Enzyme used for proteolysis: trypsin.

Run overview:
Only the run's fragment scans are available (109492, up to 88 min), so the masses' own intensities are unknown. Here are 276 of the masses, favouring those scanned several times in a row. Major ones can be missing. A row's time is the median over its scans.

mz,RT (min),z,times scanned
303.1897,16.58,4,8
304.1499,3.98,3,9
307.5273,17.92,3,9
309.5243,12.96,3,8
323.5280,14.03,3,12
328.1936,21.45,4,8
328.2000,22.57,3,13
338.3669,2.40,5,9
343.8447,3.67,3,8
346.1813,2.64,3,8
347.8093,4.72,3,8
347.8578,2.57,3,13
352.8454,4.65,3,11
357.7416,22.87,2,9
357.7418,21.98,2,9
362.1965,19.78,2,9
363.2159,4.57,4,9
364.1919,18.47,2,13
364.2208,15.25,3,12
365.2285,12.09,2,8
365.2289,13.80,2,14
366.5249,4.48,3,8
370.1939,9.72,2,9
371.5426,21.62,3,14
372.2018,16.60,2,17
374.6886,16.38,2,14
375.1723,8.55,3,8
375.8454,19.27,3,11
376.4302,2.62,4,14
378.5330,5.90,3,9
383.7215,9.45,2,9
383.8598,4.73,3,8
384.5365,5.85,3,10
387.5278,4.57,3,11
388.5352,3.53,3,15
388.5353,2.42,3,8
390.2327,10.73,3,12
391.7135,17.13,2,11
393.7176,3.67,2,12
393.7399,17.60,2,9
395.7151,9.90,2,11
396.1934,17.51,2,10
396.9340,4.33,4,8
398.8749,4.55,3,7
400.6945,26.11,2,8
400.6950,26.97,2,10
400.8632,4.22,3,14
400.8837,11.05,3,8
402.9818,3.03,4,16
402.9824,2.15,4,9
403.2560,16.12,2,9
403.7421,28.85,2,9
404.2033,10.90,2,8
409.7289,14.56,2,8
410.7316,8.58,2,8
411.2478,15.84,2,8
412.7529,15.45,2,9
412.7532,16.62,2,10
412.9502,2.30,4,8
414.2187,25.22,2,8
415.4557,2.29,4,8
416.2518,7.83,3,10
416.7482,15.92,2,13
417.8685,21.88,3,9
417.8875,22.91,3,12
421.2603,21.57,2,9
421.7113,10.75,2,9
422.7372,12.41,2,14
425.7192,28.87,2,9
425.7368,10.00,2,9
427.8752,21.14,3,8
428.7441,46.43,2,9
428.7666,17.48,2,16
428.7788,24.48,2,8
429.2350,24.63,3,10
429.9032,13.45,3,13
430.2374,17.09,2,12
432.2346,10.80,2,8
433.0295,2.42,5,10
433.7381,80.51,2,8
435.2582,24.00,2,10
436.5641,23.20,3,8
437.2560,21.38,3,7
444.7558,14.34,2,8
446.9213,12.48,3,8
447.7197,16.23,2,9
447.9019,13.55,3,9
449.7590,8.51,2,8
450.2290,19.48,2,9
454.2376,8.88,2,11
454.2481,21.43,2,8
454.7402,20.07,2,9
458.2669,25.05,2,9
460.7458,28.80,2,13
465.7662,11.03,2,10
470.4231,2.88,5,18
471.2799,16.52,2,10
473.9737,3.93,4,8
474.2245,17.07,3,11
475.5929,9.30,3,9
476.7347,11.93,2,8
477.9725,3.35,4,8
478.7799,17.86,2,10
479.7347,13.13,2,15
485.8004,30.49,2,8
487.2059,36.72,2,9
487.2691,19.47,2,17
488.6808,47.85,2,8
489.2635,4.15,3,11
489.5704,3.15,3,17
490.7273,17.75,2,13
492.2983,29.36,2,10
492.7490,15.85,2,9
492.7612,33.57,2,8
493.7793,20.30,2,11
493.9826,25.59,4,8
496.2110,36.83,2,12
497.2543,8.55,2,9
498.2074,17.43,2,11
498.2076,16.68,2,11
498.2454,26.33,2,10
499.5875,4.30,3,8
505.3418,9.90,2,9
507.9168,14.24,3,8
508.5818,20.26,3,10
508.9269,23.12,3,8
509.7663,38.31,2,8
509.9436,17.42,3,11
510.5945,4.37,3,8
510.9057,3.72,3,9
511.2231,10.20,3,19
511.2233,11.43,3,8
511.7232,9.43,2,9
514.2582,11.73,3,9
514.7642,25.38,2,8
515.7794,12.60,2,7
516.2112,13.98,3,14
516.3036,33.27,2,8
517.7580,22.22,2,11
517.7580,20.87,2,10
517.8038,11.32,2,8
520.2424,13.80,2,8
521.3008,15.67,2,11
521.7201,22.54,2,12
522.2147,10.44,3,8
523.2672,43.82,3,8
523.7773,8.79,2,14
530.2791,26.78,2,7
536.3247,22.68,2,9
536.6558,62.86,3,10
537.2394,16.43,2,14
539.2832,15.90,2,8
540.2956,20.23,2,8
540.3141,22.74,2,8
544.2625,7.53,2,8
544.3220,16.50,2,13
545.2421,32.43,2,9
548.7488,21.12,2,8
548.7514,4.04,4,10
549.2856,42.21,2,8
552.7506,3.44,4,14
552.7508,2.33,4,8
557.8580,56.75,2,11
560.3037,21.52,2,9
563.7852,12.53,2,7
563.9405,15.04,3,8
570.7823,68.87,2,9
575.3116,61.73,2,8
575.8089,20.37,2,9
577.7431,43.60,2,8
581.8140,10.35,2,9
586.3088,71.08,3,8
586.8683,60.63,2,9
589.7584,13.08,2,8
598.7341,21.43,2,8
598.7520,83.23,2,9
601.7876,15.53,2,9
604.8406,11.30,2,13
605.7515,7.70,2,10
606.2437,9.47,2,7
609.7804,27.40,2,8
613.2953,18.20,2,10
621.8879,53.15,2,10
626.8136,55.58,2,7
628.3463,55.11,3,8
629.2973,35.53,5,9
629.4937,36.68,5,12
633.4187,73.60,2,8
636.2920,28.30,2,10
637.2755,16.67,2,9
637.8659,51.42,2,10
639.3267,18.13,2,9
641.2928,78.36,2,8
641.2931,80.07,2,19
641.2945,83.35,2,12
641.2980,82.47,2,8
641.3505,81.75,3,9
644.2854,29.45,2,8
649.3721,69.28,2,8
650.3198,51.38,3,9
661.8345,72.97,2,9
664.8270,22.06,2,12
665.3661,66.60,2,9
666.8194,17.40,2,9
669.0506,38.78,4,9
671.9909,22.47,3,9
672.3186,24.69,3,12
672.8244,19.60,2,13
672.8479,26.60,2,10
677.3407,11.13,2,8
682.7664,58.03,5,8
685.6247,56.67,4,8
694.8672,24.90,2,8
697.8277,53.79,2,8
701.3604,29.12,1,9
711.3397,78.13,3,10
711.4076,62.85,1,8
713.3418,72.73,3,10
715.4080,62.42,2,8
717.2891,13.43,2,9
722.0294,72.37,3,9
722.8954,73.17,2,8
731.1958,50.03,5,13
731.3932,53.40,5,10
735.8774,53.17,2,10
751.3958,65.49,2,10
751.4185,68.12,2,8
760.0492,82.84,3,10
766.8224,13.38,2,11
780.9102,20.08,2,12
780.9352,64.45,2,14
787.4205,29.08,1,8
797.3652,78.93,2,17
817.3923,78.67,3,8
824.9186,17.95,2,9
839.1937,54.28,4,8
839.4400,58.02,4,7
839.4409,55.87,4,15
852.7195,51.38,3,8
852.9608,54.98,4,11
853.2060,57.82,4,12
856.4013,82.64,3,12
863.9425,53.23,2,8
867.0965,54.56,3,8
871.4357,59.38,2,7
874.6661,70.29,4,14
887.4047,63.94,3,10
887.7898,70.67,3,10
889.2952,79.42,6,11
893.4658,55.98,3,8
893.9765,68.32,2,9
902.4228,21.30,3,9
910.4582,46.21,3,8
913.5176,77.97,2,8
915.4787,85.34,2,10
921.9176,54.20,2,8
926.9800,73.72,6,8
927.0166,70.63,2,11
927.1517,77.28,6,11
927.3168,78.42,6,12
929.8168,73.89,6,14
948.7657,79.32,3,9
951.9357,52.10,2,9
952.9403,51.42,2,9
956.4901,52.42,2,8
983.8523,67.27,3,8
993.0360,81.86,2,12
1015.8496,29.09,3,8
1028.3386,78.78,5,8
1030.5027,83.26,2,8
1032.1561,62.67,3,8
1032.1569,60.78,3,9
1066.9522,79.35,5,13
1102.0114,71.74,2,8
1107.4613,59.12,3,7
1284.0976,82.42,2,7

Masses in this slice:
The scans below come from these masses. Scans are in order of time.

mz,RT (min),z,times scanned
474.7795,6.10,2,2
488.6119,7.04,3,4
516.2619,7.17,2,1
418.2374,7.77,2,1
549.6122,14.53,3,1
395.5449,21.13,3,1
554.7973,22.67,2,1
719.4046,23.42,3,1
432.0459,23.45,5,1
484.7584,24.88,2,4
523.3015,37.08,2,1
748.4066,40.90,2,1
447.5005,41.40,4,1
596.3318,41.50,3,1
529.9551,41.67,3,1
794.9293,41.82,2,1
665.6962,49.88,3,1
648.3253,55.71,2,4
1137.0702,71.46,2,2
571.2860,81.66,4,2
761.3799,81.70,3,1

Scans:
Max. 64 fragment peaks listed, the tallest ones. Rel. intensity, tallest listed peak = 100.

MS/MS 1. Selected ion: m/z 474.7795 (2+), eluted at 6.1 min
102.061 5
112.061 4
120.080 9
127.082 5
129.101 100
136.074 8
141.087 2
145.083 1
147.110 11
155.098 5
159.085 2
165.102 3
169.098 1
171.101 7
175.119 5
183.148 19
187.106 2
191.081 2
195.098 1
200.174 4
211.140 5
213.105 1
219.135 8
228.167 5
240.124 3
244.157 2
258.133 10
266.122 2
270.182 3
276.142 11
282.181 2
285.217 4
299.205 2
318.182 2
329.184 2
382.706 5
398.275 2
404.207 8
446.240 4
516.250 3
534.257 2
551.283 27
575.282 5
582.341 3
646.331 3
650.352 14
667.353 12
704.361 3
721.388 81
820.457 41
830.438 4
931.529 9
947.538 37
Likeliest peptide: KVAVFQEK, firm, 99%
Fragment annotation:
y1 147.110
y3 404.207
y4 551.283
y4++ 276.142
y5 650.352
y6 721.388
y7 820.457
b2 228.167
b3 299.205
b4 398.275
y1-H2O 129.101
y4-NH3 534.257
y6-NH3 704.361
b2-NH3 211.140
b3-NH3 282.181
a2 200.174
AVFQ internal 446.240
imm(F) 120.080

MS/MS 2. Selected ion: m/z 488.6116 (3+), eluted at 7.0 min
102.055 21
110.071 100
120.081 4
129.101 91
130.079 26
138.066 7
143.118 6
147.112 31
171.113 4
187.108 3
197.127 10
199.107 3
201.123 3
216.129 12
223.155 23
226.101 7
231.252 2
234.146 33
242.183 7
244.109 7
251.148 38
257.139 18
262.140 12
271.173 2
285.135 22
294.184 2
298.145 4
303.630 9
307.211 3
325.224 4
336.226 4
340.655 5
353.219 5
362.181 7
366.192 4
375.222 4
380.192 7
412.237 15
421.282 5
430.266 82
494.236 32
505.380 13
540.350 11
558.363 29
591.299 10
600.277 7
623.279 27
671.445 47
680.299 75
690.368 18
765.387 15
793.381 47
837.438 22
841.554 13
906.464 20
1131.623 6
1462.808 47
Likeliest peptide: HLENEGIIKPVSK, firm, 99%
Fragment annotation:
y1 147.112
y2 234.146
y4 430.266
y5 558.363
y6 671.445
y6++ 336.226
y8 841.554
y8++ 421.282
b2 251.148
b3 380.192
b4 494.236
b5 623.279
b6 680.299
b6++ 340.655
b7 793.381
b8 906.464
b10 1131.623
y1-H2O 129.101
y5-H2O 540.350
y5-NH3++ 271.173
b3-H2O 362.181
b5-NH3++ 303.630
a2 223.155
a7 765.387
GI-CO internal 143.118
GI internal 171.113
VS internal 187.108
PV internal 197.127
KPV internal 325.224
imm(E) 102.055
imm(H) 110.071
Apparently also in the isolation window: HFVSELDK, charge 2, m/z 487.75; its peaks: y2 262.140, b2 285.135, y3 375.222, y5 591.299, b5 600.277, y6 690.368, y7 837.438

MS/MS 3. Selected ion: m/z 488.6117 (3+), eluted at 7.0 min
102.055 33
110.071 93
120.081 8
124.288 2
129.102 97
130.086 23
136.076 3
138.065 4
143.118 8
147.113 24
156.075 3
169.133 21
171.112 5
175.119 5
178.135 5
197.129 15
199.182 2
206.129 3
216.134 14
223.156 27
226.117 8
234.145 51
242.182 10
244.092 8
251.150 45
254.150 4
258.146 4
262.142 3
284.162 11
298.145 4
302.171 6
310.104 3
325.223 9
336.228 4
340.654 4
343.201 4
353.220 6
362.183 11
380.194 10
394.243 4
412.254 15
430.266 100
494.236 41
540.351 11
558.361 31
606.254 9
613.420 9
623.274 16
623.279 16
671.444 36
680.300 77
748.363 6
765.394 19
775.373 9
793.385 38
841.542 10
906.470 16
The same precursor as scan 2 and at about the same time. Recurring here: scan 2's b7, b8, y1, y2, y4, y5, y6 and y6++.
Likeliest peptide: HLENEGIIKPVSK, firm, 99%
Fragment annotation:
y1 147.113
y2 234.145
y4 430.266
y5 558.361
y6 671.444
y6++ 336.228
b2 251.150
b3 380.194
b4 494.236
b5 623.279
b6 680.300
b6++ 340.654
b7 793.385
b8 906.470
y1-H2O 129.102
y1-NH3 130.086
y2-H2O 216.134
y4-H2O 412.254
y5-H2O 540.351
b3-H2O 362.183
b5-NH3 606.254
b7-H2O 775.373
a2 223.156
a7 765.394
GI-CO internal 143.118
PV-CO internal 169.133
GI internal 171.112
PV internal 197.129
EN internal 244.092
PVS internal 284.162
KPV internal 325.223
imm(E) 102.055
imm(H) 110.071

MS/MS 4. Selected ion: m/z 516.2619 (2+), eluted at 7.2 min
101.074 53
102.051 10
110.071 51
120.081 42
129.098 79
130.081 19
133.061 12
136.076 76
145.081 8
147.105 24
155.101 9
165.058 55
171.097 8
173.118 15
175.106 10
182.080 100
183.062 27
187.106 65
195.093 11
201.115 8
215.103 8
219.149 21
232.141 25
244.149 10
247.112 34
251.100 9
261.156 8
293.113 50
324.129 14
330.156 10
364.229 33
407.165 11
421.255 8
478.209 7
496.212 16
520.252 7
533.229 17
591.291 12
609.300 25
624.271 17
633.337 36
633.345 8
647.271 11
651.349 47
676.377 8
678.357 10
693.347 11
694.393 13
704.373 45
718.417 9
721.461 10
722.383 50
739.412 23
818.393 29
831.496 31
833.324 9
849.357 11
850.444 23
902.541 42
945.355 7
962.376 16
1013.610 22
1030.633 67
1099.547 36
Likeliest peptide: LIHGETAQY, firm, 99%
Fragment annotation:
y1 182.080
b3 364.229
b4 421.255
b6 651.349
b7 722.383
b8 850.444
y2-NH3 293.113
b6-H2O 633.337
b7-H2O 704.373
a7 694.393
HGE internal 324.129
imm(H) 110.071
imm(Y) 136.076

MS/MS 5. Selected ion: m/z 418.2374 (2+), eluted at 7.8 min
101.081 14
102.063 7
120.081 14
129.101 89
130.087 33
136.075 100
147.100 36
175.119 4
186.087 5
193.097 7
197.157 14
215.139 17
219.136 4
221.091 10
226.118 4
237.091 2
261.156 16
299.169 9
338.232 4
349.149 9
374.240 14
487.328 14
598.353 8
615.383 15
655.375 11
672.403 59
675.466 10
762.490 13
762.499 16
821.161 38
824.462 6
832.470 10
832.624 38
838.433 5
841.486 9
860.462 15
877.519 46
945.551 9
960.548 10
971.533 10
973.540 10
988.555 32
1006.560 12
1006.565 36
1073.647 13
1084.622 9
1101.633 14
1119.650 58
Likeliest peptide: YGQLLNK, firm, 99%
Fragment annotation:
y2 261.156
y3 374.240
y4 487.328
y5 615.383
y6 672.403
b2 221.091
b3 349.149
y1-H2O 129.101
y1-NH3 130.087
y5-NH3 598.353
y6-NH3 655.375
a2 193.097
GQL internal 299.169
imm(Y) 136.075

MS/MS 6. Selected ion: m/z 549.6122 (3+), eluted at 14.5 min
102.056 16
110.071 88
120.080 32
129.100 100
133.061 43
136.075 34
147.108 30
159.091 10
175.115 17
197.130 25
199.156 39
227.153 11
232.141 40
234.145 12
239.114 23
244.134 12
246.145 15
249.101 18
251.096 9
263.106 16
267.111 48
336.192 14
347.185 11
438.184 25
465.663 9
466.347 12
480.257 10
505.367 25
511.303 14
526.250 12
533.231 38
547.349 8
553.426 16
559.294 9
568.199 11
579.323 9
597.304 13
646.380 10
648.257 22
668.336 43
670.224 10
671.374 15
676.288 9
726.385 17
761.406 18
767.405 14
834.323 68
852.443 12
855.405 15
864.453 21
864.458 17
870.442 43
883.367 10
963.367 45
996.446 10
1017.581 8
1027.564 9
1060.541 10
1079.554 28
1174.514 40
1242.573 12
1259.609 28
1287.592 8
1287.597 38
Likeliest peptide: GPGIAGSGQGLPGFSSEK at M+1, tentative, 55%
Fragment annotation:
y8 864.453
b8 597.304
imm(E) 102.056
imm(F) 120.080

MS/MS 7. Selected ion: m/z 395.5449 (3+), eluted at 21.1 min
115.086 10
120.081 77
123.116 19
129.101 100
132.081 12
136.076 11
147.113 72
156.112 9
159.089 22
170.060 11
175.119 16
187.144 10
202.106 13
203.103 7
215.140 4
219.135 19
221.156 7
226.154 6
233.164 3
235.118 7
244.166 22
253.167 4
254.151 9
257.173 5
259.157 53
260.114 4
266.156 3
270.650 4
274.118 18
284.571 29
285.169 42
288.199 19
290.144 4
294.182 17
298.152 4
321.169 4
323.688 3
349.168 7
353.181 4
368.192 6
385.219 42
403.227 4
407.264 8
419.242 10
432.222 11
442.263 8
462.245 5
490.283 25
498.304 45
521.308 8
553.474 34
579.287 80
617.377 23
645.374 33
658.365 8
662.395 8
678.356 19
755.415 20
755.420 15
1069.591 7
Likeliest peptide: DWKPHNLFK, firm, 99%
Fragment annotation:
y1 147.113
y2 294.182
y3 407.264
y4 521.308
y5 658.365
y6 755.420
y7++ 442.263
y8 1069.591
y1-H2O 129.101
y5-NH3++ 321.169
a2 274.118
PHNL internal 462.245
imm(F) 120.081
imm(W) 159.089

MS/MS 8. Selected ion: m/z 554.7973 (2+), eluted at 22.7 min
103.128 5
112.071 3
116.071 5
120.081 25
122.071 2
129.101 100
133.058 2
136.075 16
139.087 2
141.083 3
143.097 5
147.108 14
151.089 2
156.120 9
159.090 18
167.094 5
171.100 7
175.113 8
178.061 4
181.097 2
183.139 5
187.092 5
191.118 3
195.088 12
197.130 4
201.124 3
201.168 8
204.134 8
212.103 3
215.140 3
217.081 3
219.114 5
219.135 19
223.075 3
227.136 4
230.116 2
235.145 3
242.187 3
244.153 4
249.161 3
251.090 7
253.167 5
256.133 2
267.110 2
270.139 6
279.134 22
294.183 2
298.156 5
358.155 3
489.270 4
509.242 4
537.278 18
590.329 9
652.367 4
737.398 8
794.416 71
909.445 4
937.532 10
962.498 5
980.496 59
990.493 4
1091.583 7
Likeliest peptide: KWGFTSLNR, firm, 99%
Fragment annotation:
y4 489.270
y5 590.329
y6 737.398
y7 794.416
y8 980.496
y8-H2O 962.498
b2-NH3 298.156
imm(F) 120.081
imm(W) 159.090

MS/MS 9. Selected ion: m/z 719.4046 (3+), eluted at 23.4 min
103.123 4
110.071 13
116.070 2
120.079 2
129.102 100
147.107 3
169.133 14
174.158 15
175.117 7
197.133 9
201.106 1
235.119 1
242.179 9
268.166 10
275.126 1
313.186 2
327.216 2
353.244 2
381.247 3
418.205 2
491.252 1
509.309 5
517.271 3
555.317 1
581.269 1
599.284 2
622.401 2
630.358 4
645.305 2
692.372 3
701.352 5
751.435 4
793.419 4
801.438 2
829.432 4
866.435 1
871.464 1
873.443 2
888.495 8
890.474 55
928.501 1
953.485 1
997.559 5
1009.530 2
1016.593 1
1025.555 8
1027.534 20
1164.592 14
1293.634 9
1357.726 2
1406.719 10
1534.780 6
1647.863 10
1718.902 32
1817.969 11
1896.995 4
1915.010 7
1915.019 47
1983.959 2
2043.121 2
Likeliest peptide: IKPVALQIEHHPYLVQDR, firm, 99%
Fragment annotation:
y1 175.117
y3 418.205
y4 517.271
y5 630.358
y6 793.419
y7 890.474
y8 1027.534
y9 1164.592
y10 1293.634
y11 1406.719
y12 1534.780
y13 1647.863
y14 1718.902
y15 1817.969
y16 1915.019
y17 2043.121
y7-NH3 873.443
y8-H2O 1009.530
y16-H2O 1896.995
HP internal 235.119
PVA internal 268.166
HH internal 275.126
ALQ internal 313.186
PVAL internal 381.247
PVALQ internal 509.309
imm(H) 110.071

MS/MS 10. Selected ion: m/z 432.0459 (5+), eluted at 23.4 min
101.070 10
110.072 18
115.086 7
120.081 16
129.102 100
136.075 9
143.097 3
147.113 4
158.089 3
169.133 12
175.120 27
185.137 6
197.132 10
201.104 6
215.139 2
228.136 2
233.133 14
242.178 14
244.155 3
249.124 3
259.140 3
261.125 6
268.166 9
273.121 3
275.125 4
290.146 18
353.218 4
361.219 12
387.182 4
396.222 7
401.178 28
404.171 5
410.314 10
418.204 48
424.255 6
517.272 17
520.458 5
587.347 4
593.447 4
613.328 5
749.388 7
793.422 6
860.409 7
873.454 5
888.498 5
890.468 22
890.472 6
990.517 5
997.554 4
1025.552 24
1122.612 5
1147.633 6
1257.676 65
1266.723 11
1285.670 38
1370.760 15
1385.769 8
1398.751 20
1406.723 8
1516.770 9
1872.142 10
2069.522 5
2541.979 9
The same neutral mass as scan 9, in a different charge state and at about the same time. The peaks in common include that scan's y1, y3, y4, y6, y7 and y11.
Likeliest peptide: IKPVALQIEHHPYLVQDR, good, 90%
Fragment annotation:
y1 175.120
y2 290.146
y3 418.204
y4 517.272
y4++ 259.140
y6 793.422
y7 890.472
y11 1406.723
b11 1266.723
y2-NH3 273.121
y3-NH3 401.178
y5-NH3 613.328
y7-NH3 873.454
y12-H2O 1516.770
PVA internal 268.166
EHH internal 404.171
imm(Q) 101.070
imm(H) 110.072
imm(Y) 136.075

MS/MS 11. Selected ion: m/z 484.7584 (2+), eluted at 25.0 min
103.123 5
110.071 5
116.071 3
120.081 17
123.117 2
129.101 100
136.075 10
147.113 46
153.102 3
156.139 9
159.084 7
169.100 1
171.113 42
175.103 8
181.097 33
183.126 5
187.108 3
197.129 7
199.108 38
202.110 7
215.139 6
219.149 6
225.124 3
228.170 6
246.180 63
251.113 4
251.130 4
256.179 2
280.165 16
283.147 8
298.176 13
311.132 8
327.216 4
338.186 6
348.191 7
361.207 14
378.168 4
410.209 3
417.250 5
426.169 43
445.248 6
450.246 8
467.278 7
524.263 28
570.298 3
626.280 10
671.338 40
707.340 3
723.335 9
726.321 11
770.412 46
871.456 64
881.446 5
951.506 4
Likeliest peptide: PTVFYDVK, firm, 99%
Fragment annotation:
y1 147.113
y2 246.180
y3 361.207
y5 671.338
y6 770.412
y7 871.456
b2 199.108
b3 298.176
b4 445.248
b6 723.335
y1-H2O 129.101
y2-H2O 228.170
b2-H2O 181.097
b3-H2O 280.165
a2 171.113
a4 417.250
TVF internal 348.191
YDV internal 378.168
VFY internal 410.209
imm(F) 120.081
imm(Y) 136.075

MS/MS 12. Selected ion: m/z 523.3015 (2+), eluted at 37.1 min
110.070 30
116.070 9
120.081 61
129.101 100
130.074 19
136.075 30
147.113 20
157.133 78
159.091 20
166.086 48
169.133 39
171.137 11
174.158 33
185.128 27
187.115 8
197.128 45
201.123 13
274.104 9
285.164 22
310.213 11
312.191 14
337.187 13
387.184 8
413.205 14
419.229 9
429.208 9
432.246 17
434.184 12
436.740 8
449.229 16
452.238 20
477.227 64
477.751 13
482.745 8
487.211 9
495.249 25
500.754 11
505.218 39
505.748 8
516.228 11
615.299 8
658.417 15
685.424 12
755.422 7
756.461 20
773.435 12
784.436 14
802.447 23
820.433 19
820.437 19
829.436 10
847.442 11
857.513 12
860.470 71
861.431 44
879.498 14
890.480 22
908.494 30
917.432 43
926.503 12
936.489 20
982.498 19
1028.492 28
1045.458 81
Likeliest peptide: ALSDALEVVK at M+1, fair, 70%
Fragment annotation:
y1 147.113
y6 658.417
y7 773.435
y8 860.470
b2 185.128
b4 387.184
y1-H2O 129.101
y7-H2O 755.422
a2 157.133

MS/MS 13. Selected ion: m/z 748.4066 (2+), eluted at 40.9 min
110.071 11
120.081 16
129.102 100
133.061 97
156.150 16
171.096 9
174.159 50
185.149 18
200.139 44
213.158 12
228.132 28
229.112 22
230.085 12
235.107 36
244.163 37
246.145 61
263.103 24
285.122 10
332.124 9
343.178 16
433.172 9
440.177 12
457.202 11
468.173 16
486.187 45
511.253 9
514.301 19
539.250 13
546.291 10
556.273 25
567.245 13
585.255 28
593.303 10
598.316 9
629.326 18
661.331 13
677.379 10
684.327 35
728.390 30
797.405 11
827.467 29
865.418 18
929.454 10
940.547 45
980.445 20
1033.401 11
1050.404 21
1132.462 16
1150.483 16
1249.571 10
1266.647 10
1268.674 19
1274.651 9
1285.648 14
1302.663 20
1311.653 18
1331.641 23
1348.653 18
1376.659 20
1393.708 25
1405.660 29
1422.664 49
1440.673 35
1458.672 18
Likeliest peptide: NLDNVLVVDGNVPK, firm, 99%
Fragment annotation:
y2 244.163
y5 514.301
y6 629.326
y7 728.390
y8 827.467
y9 940.547
y12 1268.674
b2 228.132
b4 457.202
b5 556.273
y1-H2O 129.102
b4-NH3 440.177
b5-NH3 539.250
a2 200.139

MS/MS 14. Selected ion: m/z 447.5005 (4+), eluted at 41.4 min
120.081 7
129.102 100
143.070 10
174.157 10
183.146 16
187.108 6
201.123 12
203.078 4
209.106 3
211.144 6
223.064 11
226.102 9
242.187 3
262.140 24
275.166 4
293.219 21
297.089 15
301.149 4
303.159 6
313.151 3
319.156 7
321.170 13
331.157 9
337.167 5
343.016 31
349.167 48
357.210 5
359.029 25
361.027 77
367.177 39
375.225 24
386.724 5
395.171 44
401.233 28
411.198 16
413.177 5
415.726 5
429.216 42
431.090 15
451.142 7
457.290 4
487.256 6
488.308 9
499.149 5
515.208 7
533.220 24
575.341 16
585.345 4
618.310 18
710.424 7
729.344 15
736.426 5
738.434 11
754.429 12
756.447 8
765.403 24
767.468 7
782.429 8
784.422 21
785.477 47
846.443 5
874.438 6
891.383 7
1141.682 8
Likeliest peptide: SDKDSLDLKPISLLDK, firm, 99%
Fragment annotation:
y2 262.140
y3 375.225
y4 488.308
y5 575.341
y7 785.477
y8++ 457.290
y10 1141.682
b5 533.220
y1-H2O 129.102
y3-H2O 357.210
y7-H2O 767.468
b3-H2O 313.151
b5-H2O 515.208
b14-H2O++ 754.429

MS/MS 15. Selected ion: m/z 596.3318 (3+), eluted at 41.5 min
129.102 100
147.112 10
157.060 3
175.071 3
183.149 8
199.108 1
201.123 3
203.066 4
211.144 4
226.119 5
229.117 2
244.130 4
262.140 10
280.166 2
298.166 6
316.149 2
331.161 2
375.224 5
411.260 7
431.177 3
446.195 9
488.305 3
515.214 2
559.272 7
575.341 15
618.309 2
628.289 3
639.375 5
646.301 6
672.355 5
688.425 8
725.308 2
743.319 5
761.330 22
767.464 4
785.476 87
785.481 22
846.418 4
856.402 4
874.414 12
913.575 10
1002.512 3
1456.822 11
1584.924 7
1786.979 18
The same neutral mass as scan 14, at another charge and at about the same time. The peaks in common include that scan's y2, y3, y4, y5 and y7.
Likeliest peptide: SDKDSLDLKPISLLDK, firm, 99%
Fragment annotation:
y1 147.112
y2 262.140
y3 375.224
y4 488.305
y5 575.341
y6 688.425
y7 785.476
y8 913.575
y13 1456.822
y14 1584.924
b2 203.066
b3 331.161
b6 646.301
b7 761.330
b8 874.414
b9 1002.512
y1-H2O 129.102
y2-H2O 244.130
y7-H2O 767.464
b5-H2O 515.214
b6-H2O 628.289
b7-H2O 743.319
b8-H2O 856.402
a2 175.071
a6 618.309
a8 846.418
parent 1786.979
PI-CO internal 183.149
SL internal 201.123
PI internal 211.144
LD internal 229.117
DSL internal 316.149
PISL internal 411.260
DSLD internal 431.177
PISLLD internal 639.375

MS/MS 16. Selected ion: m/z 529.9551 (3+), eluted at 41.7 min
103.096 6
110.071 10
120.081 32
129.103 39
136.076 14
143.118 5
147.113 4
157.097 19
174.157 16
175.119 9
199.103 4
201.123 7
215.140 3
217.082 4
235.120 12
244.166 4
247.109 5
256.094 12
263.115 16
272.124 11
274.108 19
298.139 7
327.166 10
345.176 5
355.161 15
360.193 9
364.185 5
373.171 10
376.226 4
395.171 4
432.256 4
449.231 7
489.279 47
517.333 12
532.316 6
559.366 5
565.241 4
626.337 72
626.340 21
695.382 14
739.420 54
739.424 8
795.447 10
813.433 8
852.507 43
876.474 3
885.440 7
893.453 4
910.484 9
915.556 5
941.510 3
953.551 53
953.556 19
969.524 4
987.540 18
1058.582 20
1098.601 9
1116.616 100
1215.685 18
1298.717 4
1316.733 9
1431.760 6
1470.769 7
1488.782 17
Likeliest peptide: VGDTVYTLLHGASVR, firm, 99%
Fragment annotation:
y1 175.119
y4 432.256
y5 489.279
y6 626.337
y7 739.420
y8 852.507
y9 953.551
y10 1116.616
y11 1215.685
y12 1316.733
y13 1431.760
y14 1488.782
b2 157.097
b3 272.124
b4 373.171
y10-H2O 1098.601
y12-H2O 1298.717
y14-H2O 1470.769
b4-H2O 355.161
a2 129.103
a4 345.176
TV internal 201.123
TL internal 215.140
DT internal 217.082
TVY internal 364.185
imm(H) 110.071
imm(Y) 136.076

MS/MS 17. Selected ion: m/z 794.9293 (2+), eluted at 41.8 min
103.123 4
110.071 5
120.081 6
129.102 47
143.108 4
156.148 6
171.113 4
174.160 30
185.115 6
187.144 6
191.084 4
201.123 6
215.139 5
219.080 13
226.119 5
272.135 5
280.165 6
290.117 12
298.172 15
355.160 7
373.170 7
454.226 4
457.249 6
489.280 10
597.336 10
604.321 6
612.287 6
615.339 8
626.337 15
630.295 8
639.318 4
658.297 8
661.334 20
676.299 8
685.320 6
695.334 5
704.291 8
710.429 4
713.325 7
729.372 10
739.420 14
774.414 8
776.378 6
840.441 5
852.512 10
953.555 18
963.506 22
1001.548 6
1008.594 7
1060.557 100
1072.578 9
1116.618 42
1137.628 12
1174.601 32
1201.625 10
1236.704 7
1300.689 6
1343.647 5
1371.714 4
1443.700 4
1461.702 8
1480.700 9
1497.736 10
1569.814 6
Likeliest peptide: VGDTVYTLLHGASVR at M+1, firm, 99%
Fragment annotation:
y5 489.280
y6 626.337
y7 739.420
y8 852.512
y9 953.555
y10 1116.618
b4 373.170
b4-H2O 355.160
b5-H2O 454.226
a2 129.102
imm(H) 110.071

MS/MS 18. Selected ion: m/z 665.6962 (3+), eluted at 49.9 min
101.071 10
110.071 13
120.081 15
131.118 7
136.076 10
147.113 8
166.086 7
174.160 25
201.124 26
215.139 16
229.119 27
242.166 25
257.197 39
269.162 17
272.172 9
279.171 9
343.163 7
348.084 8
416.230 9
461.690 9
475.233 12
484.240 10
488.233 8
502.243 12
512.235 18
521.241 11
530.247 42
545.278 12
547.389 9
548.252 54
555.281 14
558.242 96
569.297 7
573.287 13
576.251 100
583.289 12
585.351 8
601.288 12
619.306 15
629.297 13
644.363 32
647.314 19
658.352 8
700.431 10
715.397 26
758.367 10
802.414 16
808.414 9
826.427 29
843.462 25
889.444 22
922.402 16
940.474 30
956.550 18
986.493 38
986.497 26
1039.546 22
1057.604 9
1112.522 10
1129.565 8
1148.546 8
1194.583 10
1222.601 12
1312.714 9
Likeliest peptide: APALLDSGTNVLQAPDSVVK, good, 90%
Fragment annotation:
y1 147.113
y6 644.363
y7 715.397
y8 843.462
y9 956.550
b9 826.427
b10 940.474
b11 1039.546
b9-H2O 808.414
imm(Q) 101.071

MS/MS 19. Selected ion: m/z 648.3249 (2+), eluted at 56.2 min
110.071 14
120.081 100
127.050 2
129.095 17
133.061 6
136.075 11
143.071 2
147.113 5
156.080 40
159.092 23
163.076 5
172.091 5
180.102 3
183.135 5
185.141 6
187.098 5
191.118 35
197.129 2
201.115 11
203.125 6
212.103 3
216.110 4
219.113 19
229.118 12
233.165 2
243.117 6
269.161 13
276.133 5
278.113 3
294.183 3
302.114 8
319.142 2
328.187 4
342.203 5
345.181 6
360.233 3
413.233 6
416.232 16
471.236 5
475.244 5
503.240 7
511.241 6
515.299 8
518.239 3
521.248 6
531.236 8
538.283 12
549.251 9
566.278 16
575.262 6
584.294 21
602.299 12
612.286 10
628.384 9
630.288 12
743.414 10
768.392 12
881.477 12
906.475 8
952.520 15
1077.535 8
Likeliest peptide: FAGNYDLVFLH, firm, 99%
Fragment annotation:
y2 269.161
y3 416.232
y4 515.299
y5 628.384
y6 743.414
y7 906.475
y9 1077.535
b2 219.113
b3 276.133
y10-NH3++ 566.278
a2 191.118
DL internal 229.118
NY internal 278.113
DLV internal 328.187
imm(H) 110.071
imm(F) 120.081
imm(Y) 136.075

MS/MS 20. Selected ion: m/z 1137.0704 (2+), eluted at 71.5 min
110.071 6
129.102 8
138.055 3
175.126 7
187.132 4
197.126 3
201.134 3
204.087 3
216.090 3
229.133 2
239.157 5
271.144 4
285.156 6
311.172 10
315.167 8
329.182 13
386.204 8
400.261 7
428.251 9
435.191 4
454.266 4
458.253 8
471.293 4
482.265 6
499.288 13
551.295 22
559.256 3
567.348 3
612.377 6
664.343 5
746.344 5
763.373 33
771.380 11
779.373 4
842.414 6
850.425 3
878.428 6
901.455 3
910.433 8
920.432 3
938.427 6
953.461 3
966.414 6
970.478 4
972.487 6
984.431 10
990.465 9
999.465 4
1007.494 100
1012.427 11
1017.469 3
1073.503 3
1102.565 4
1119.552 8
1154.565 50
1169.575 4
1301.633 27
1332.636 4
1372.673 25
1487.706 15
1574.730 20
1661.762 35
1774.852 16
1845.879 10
Likeliest peptide: LTNVALSSDAFFPFPDNVYR, firm, 99%
Fragment annotation:
y4 551.295
y6 763.373
y7 910.433
y8 1007.494
y9 1154.565
y10 1301.633
y11 1372.673
y12 1487.706
y13 1574.730
y14 1661.762
y15 1774.852
y16 1845.879
b3 329.182
b4 428.251
b5 499.288
b6 612.377
b9 901.455
y6-NH3 746.344
y8-NH3 990.465
b2-H2O 197.126
b3-H2O 311.172
b5-NH3 482.265
a5 471.293
NVA internal 285.156
TNV internal 315.167
TNVA internal 386.204

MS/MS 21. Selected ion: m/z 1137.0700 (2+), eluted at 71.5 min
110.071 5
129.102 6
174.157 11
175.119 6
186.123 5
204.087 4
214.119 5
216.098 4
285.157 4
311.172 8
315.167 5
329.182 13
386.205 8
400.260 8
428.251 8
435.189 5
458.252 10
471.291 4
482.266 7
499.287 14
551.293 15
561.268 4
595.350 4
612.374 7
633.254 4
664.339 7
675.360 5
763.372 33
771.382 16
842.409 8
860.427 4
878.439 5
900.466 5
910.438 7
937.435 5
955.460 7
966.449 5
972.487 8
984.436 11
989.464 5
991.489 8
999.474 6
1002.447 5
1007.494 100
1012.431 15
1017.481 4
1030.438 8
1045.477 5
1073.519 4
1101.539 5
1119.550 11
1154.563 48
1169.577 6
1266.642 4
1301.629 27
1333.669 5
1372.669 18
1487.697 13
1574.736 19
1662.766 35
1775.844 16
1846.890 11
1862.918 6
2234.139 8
The same precursor as scan 20 and at about the same time. Recurring here: that scan's y6, y7, y8, y9, y10, y11, y12 and y13.
Likeliest peptide: LTNVALSSDAFFPFPDNVYR, firm, 99%
Fragment annotation:
y1 175.119
y4 551.293
y6 763.372
y7 910.438
y8 1007.494
y9 1154.563
y10 1301.629
y11 1372.669
y12 1487.697
y13 1574.736
b3 329.182
b4 428.251
b5 499.287
b6 612.374
b12 1266.642
b3-H2O 311.172
b6-NH3 595.350
a5 471.291
NV-CO internal 186.123
NV internal 214.119
TN internal 216.098
NVA internal 285.157
TNV internal 315.167
TNVA internal 386.205

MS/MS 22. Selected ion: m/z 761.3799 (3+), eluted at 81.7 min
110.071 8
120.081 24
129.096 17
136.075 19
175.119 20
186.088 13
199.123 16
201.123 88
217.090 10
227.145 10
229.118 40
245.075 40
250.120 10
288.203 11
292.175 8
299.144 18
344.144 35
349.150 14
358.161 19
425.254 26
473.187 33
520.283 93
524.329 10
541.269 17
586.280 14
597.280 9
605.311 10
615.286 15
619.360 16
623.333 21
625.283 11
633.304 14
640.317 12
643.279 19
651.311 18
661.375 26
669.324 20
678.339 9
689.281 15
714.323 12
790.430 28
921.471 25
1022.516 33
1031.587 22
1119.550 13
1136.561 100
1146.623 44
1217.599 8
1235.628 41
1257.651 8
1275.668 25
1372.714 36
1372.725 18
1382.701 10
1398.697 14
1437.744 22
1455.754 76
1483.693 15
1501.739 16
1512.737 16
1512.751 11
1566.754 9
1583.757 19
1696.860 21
Likeliest peptide: DLDEILANYVNTMEHVHLR, firm, 99%
Fragment annotation:
y1 175.119
y2 288.203
y4 524.329
y6 790.430
y7 921.471
y8 1022.516
y9 1136.561
y10 1235.628
y11 1398.697
y12 1512.737
y14 1696.860
b2 229.118
b3 344.144
b4 473.187
y13-NH3 1566.754
a2 201.123
AN internal 186.088
DE internal 245.075
ANY internal 349.150
LDE internal 358.161
imm(H) 110.071
imm(Y) 136.075

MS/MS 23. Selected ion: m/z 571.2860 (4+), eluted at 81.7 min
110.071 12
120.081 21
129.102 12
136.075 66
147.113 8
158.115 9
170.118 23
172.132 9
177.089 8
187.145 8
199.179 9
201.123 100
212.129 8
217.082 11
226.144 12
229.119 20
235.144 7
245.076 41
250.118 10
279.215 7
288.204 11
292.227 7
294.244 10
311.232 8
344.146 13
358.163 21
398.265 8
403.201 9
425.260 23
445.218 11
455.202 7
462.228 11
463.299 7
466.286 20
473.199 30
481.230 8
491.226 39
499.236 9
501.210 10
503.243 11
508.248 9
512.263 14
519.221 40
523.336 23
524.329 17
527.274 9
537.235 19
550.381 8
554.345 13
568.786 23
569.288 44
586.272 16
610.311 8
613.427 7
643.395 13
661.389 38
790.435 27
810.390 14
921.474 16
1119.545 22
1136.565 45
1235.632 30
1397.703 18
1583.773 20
Same neutral mass as scan 22, in a different charge state and at about the same time. The peaks in common include scan 22's b2, b3, y2, y4, y6, y7, y9 and y10.
Likeliest peptide: DLDEILANYVNTMEHVHLR, firm, 99%
Fragment annotation:
y2 288.204
y3 425.260
y4 524.329
y5 661.389
y6 790.435
y7 921.474
y9 1136.565
y9++ 568.786
y10 1235.632
y13 1583.773
b2 229.119
b3 344.146
b5 586.272
y9-NH3 1119.545
a2 201.123
DE-CO internal 217.082
DE internal 245.076
LDE internal 358.163
NYVN internal 491.226
imm(H) 110.071
imm(Y) 136.075

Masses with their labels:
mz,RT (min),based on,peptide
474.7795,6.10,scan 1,KVAVFQEK
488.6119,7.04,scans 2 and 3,HLENEGIIKPVSK
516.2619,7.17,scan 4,LIHGETAQY
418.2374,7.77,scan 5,YGQLLNK
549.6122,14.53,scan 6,GPGIAGSGQGLPGFSSEK at M+1 (uncertain)
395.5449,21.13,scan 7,DWKPHNLFK
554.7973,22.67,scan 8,KWGFTSLNR
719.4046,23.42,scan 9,IKPVALQIEHHPYLVQDR
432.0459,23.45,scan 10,IKPVALQIEHHPYLVQDR
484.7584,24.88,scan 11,PTVFYDVK
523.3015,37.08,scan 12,ALSDALEVVK at M+1 (uncertain)
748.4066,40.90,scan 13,NLDNVLVVDGNVPK
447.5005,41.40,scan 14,SDKDSLDLKPISLLDK
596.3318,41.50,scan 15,SDKDSLDLKPISLLDK
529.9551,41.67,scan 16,VGDTVYTLLHGASVR
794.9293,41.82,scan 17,VGDTVYTLLHGASVR at M+1
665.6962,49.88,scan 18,APALLDSGTNVLQAPDSVVK
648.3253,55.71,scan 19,FAGNYDLVFLH
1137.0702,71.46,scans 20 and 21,LTNVALSSDAFFPFPDNVYR
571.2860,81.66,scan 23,DLDEILANYVNTMEHVHLR
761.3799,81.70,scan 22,DLDEILANYVNTMEHVHLR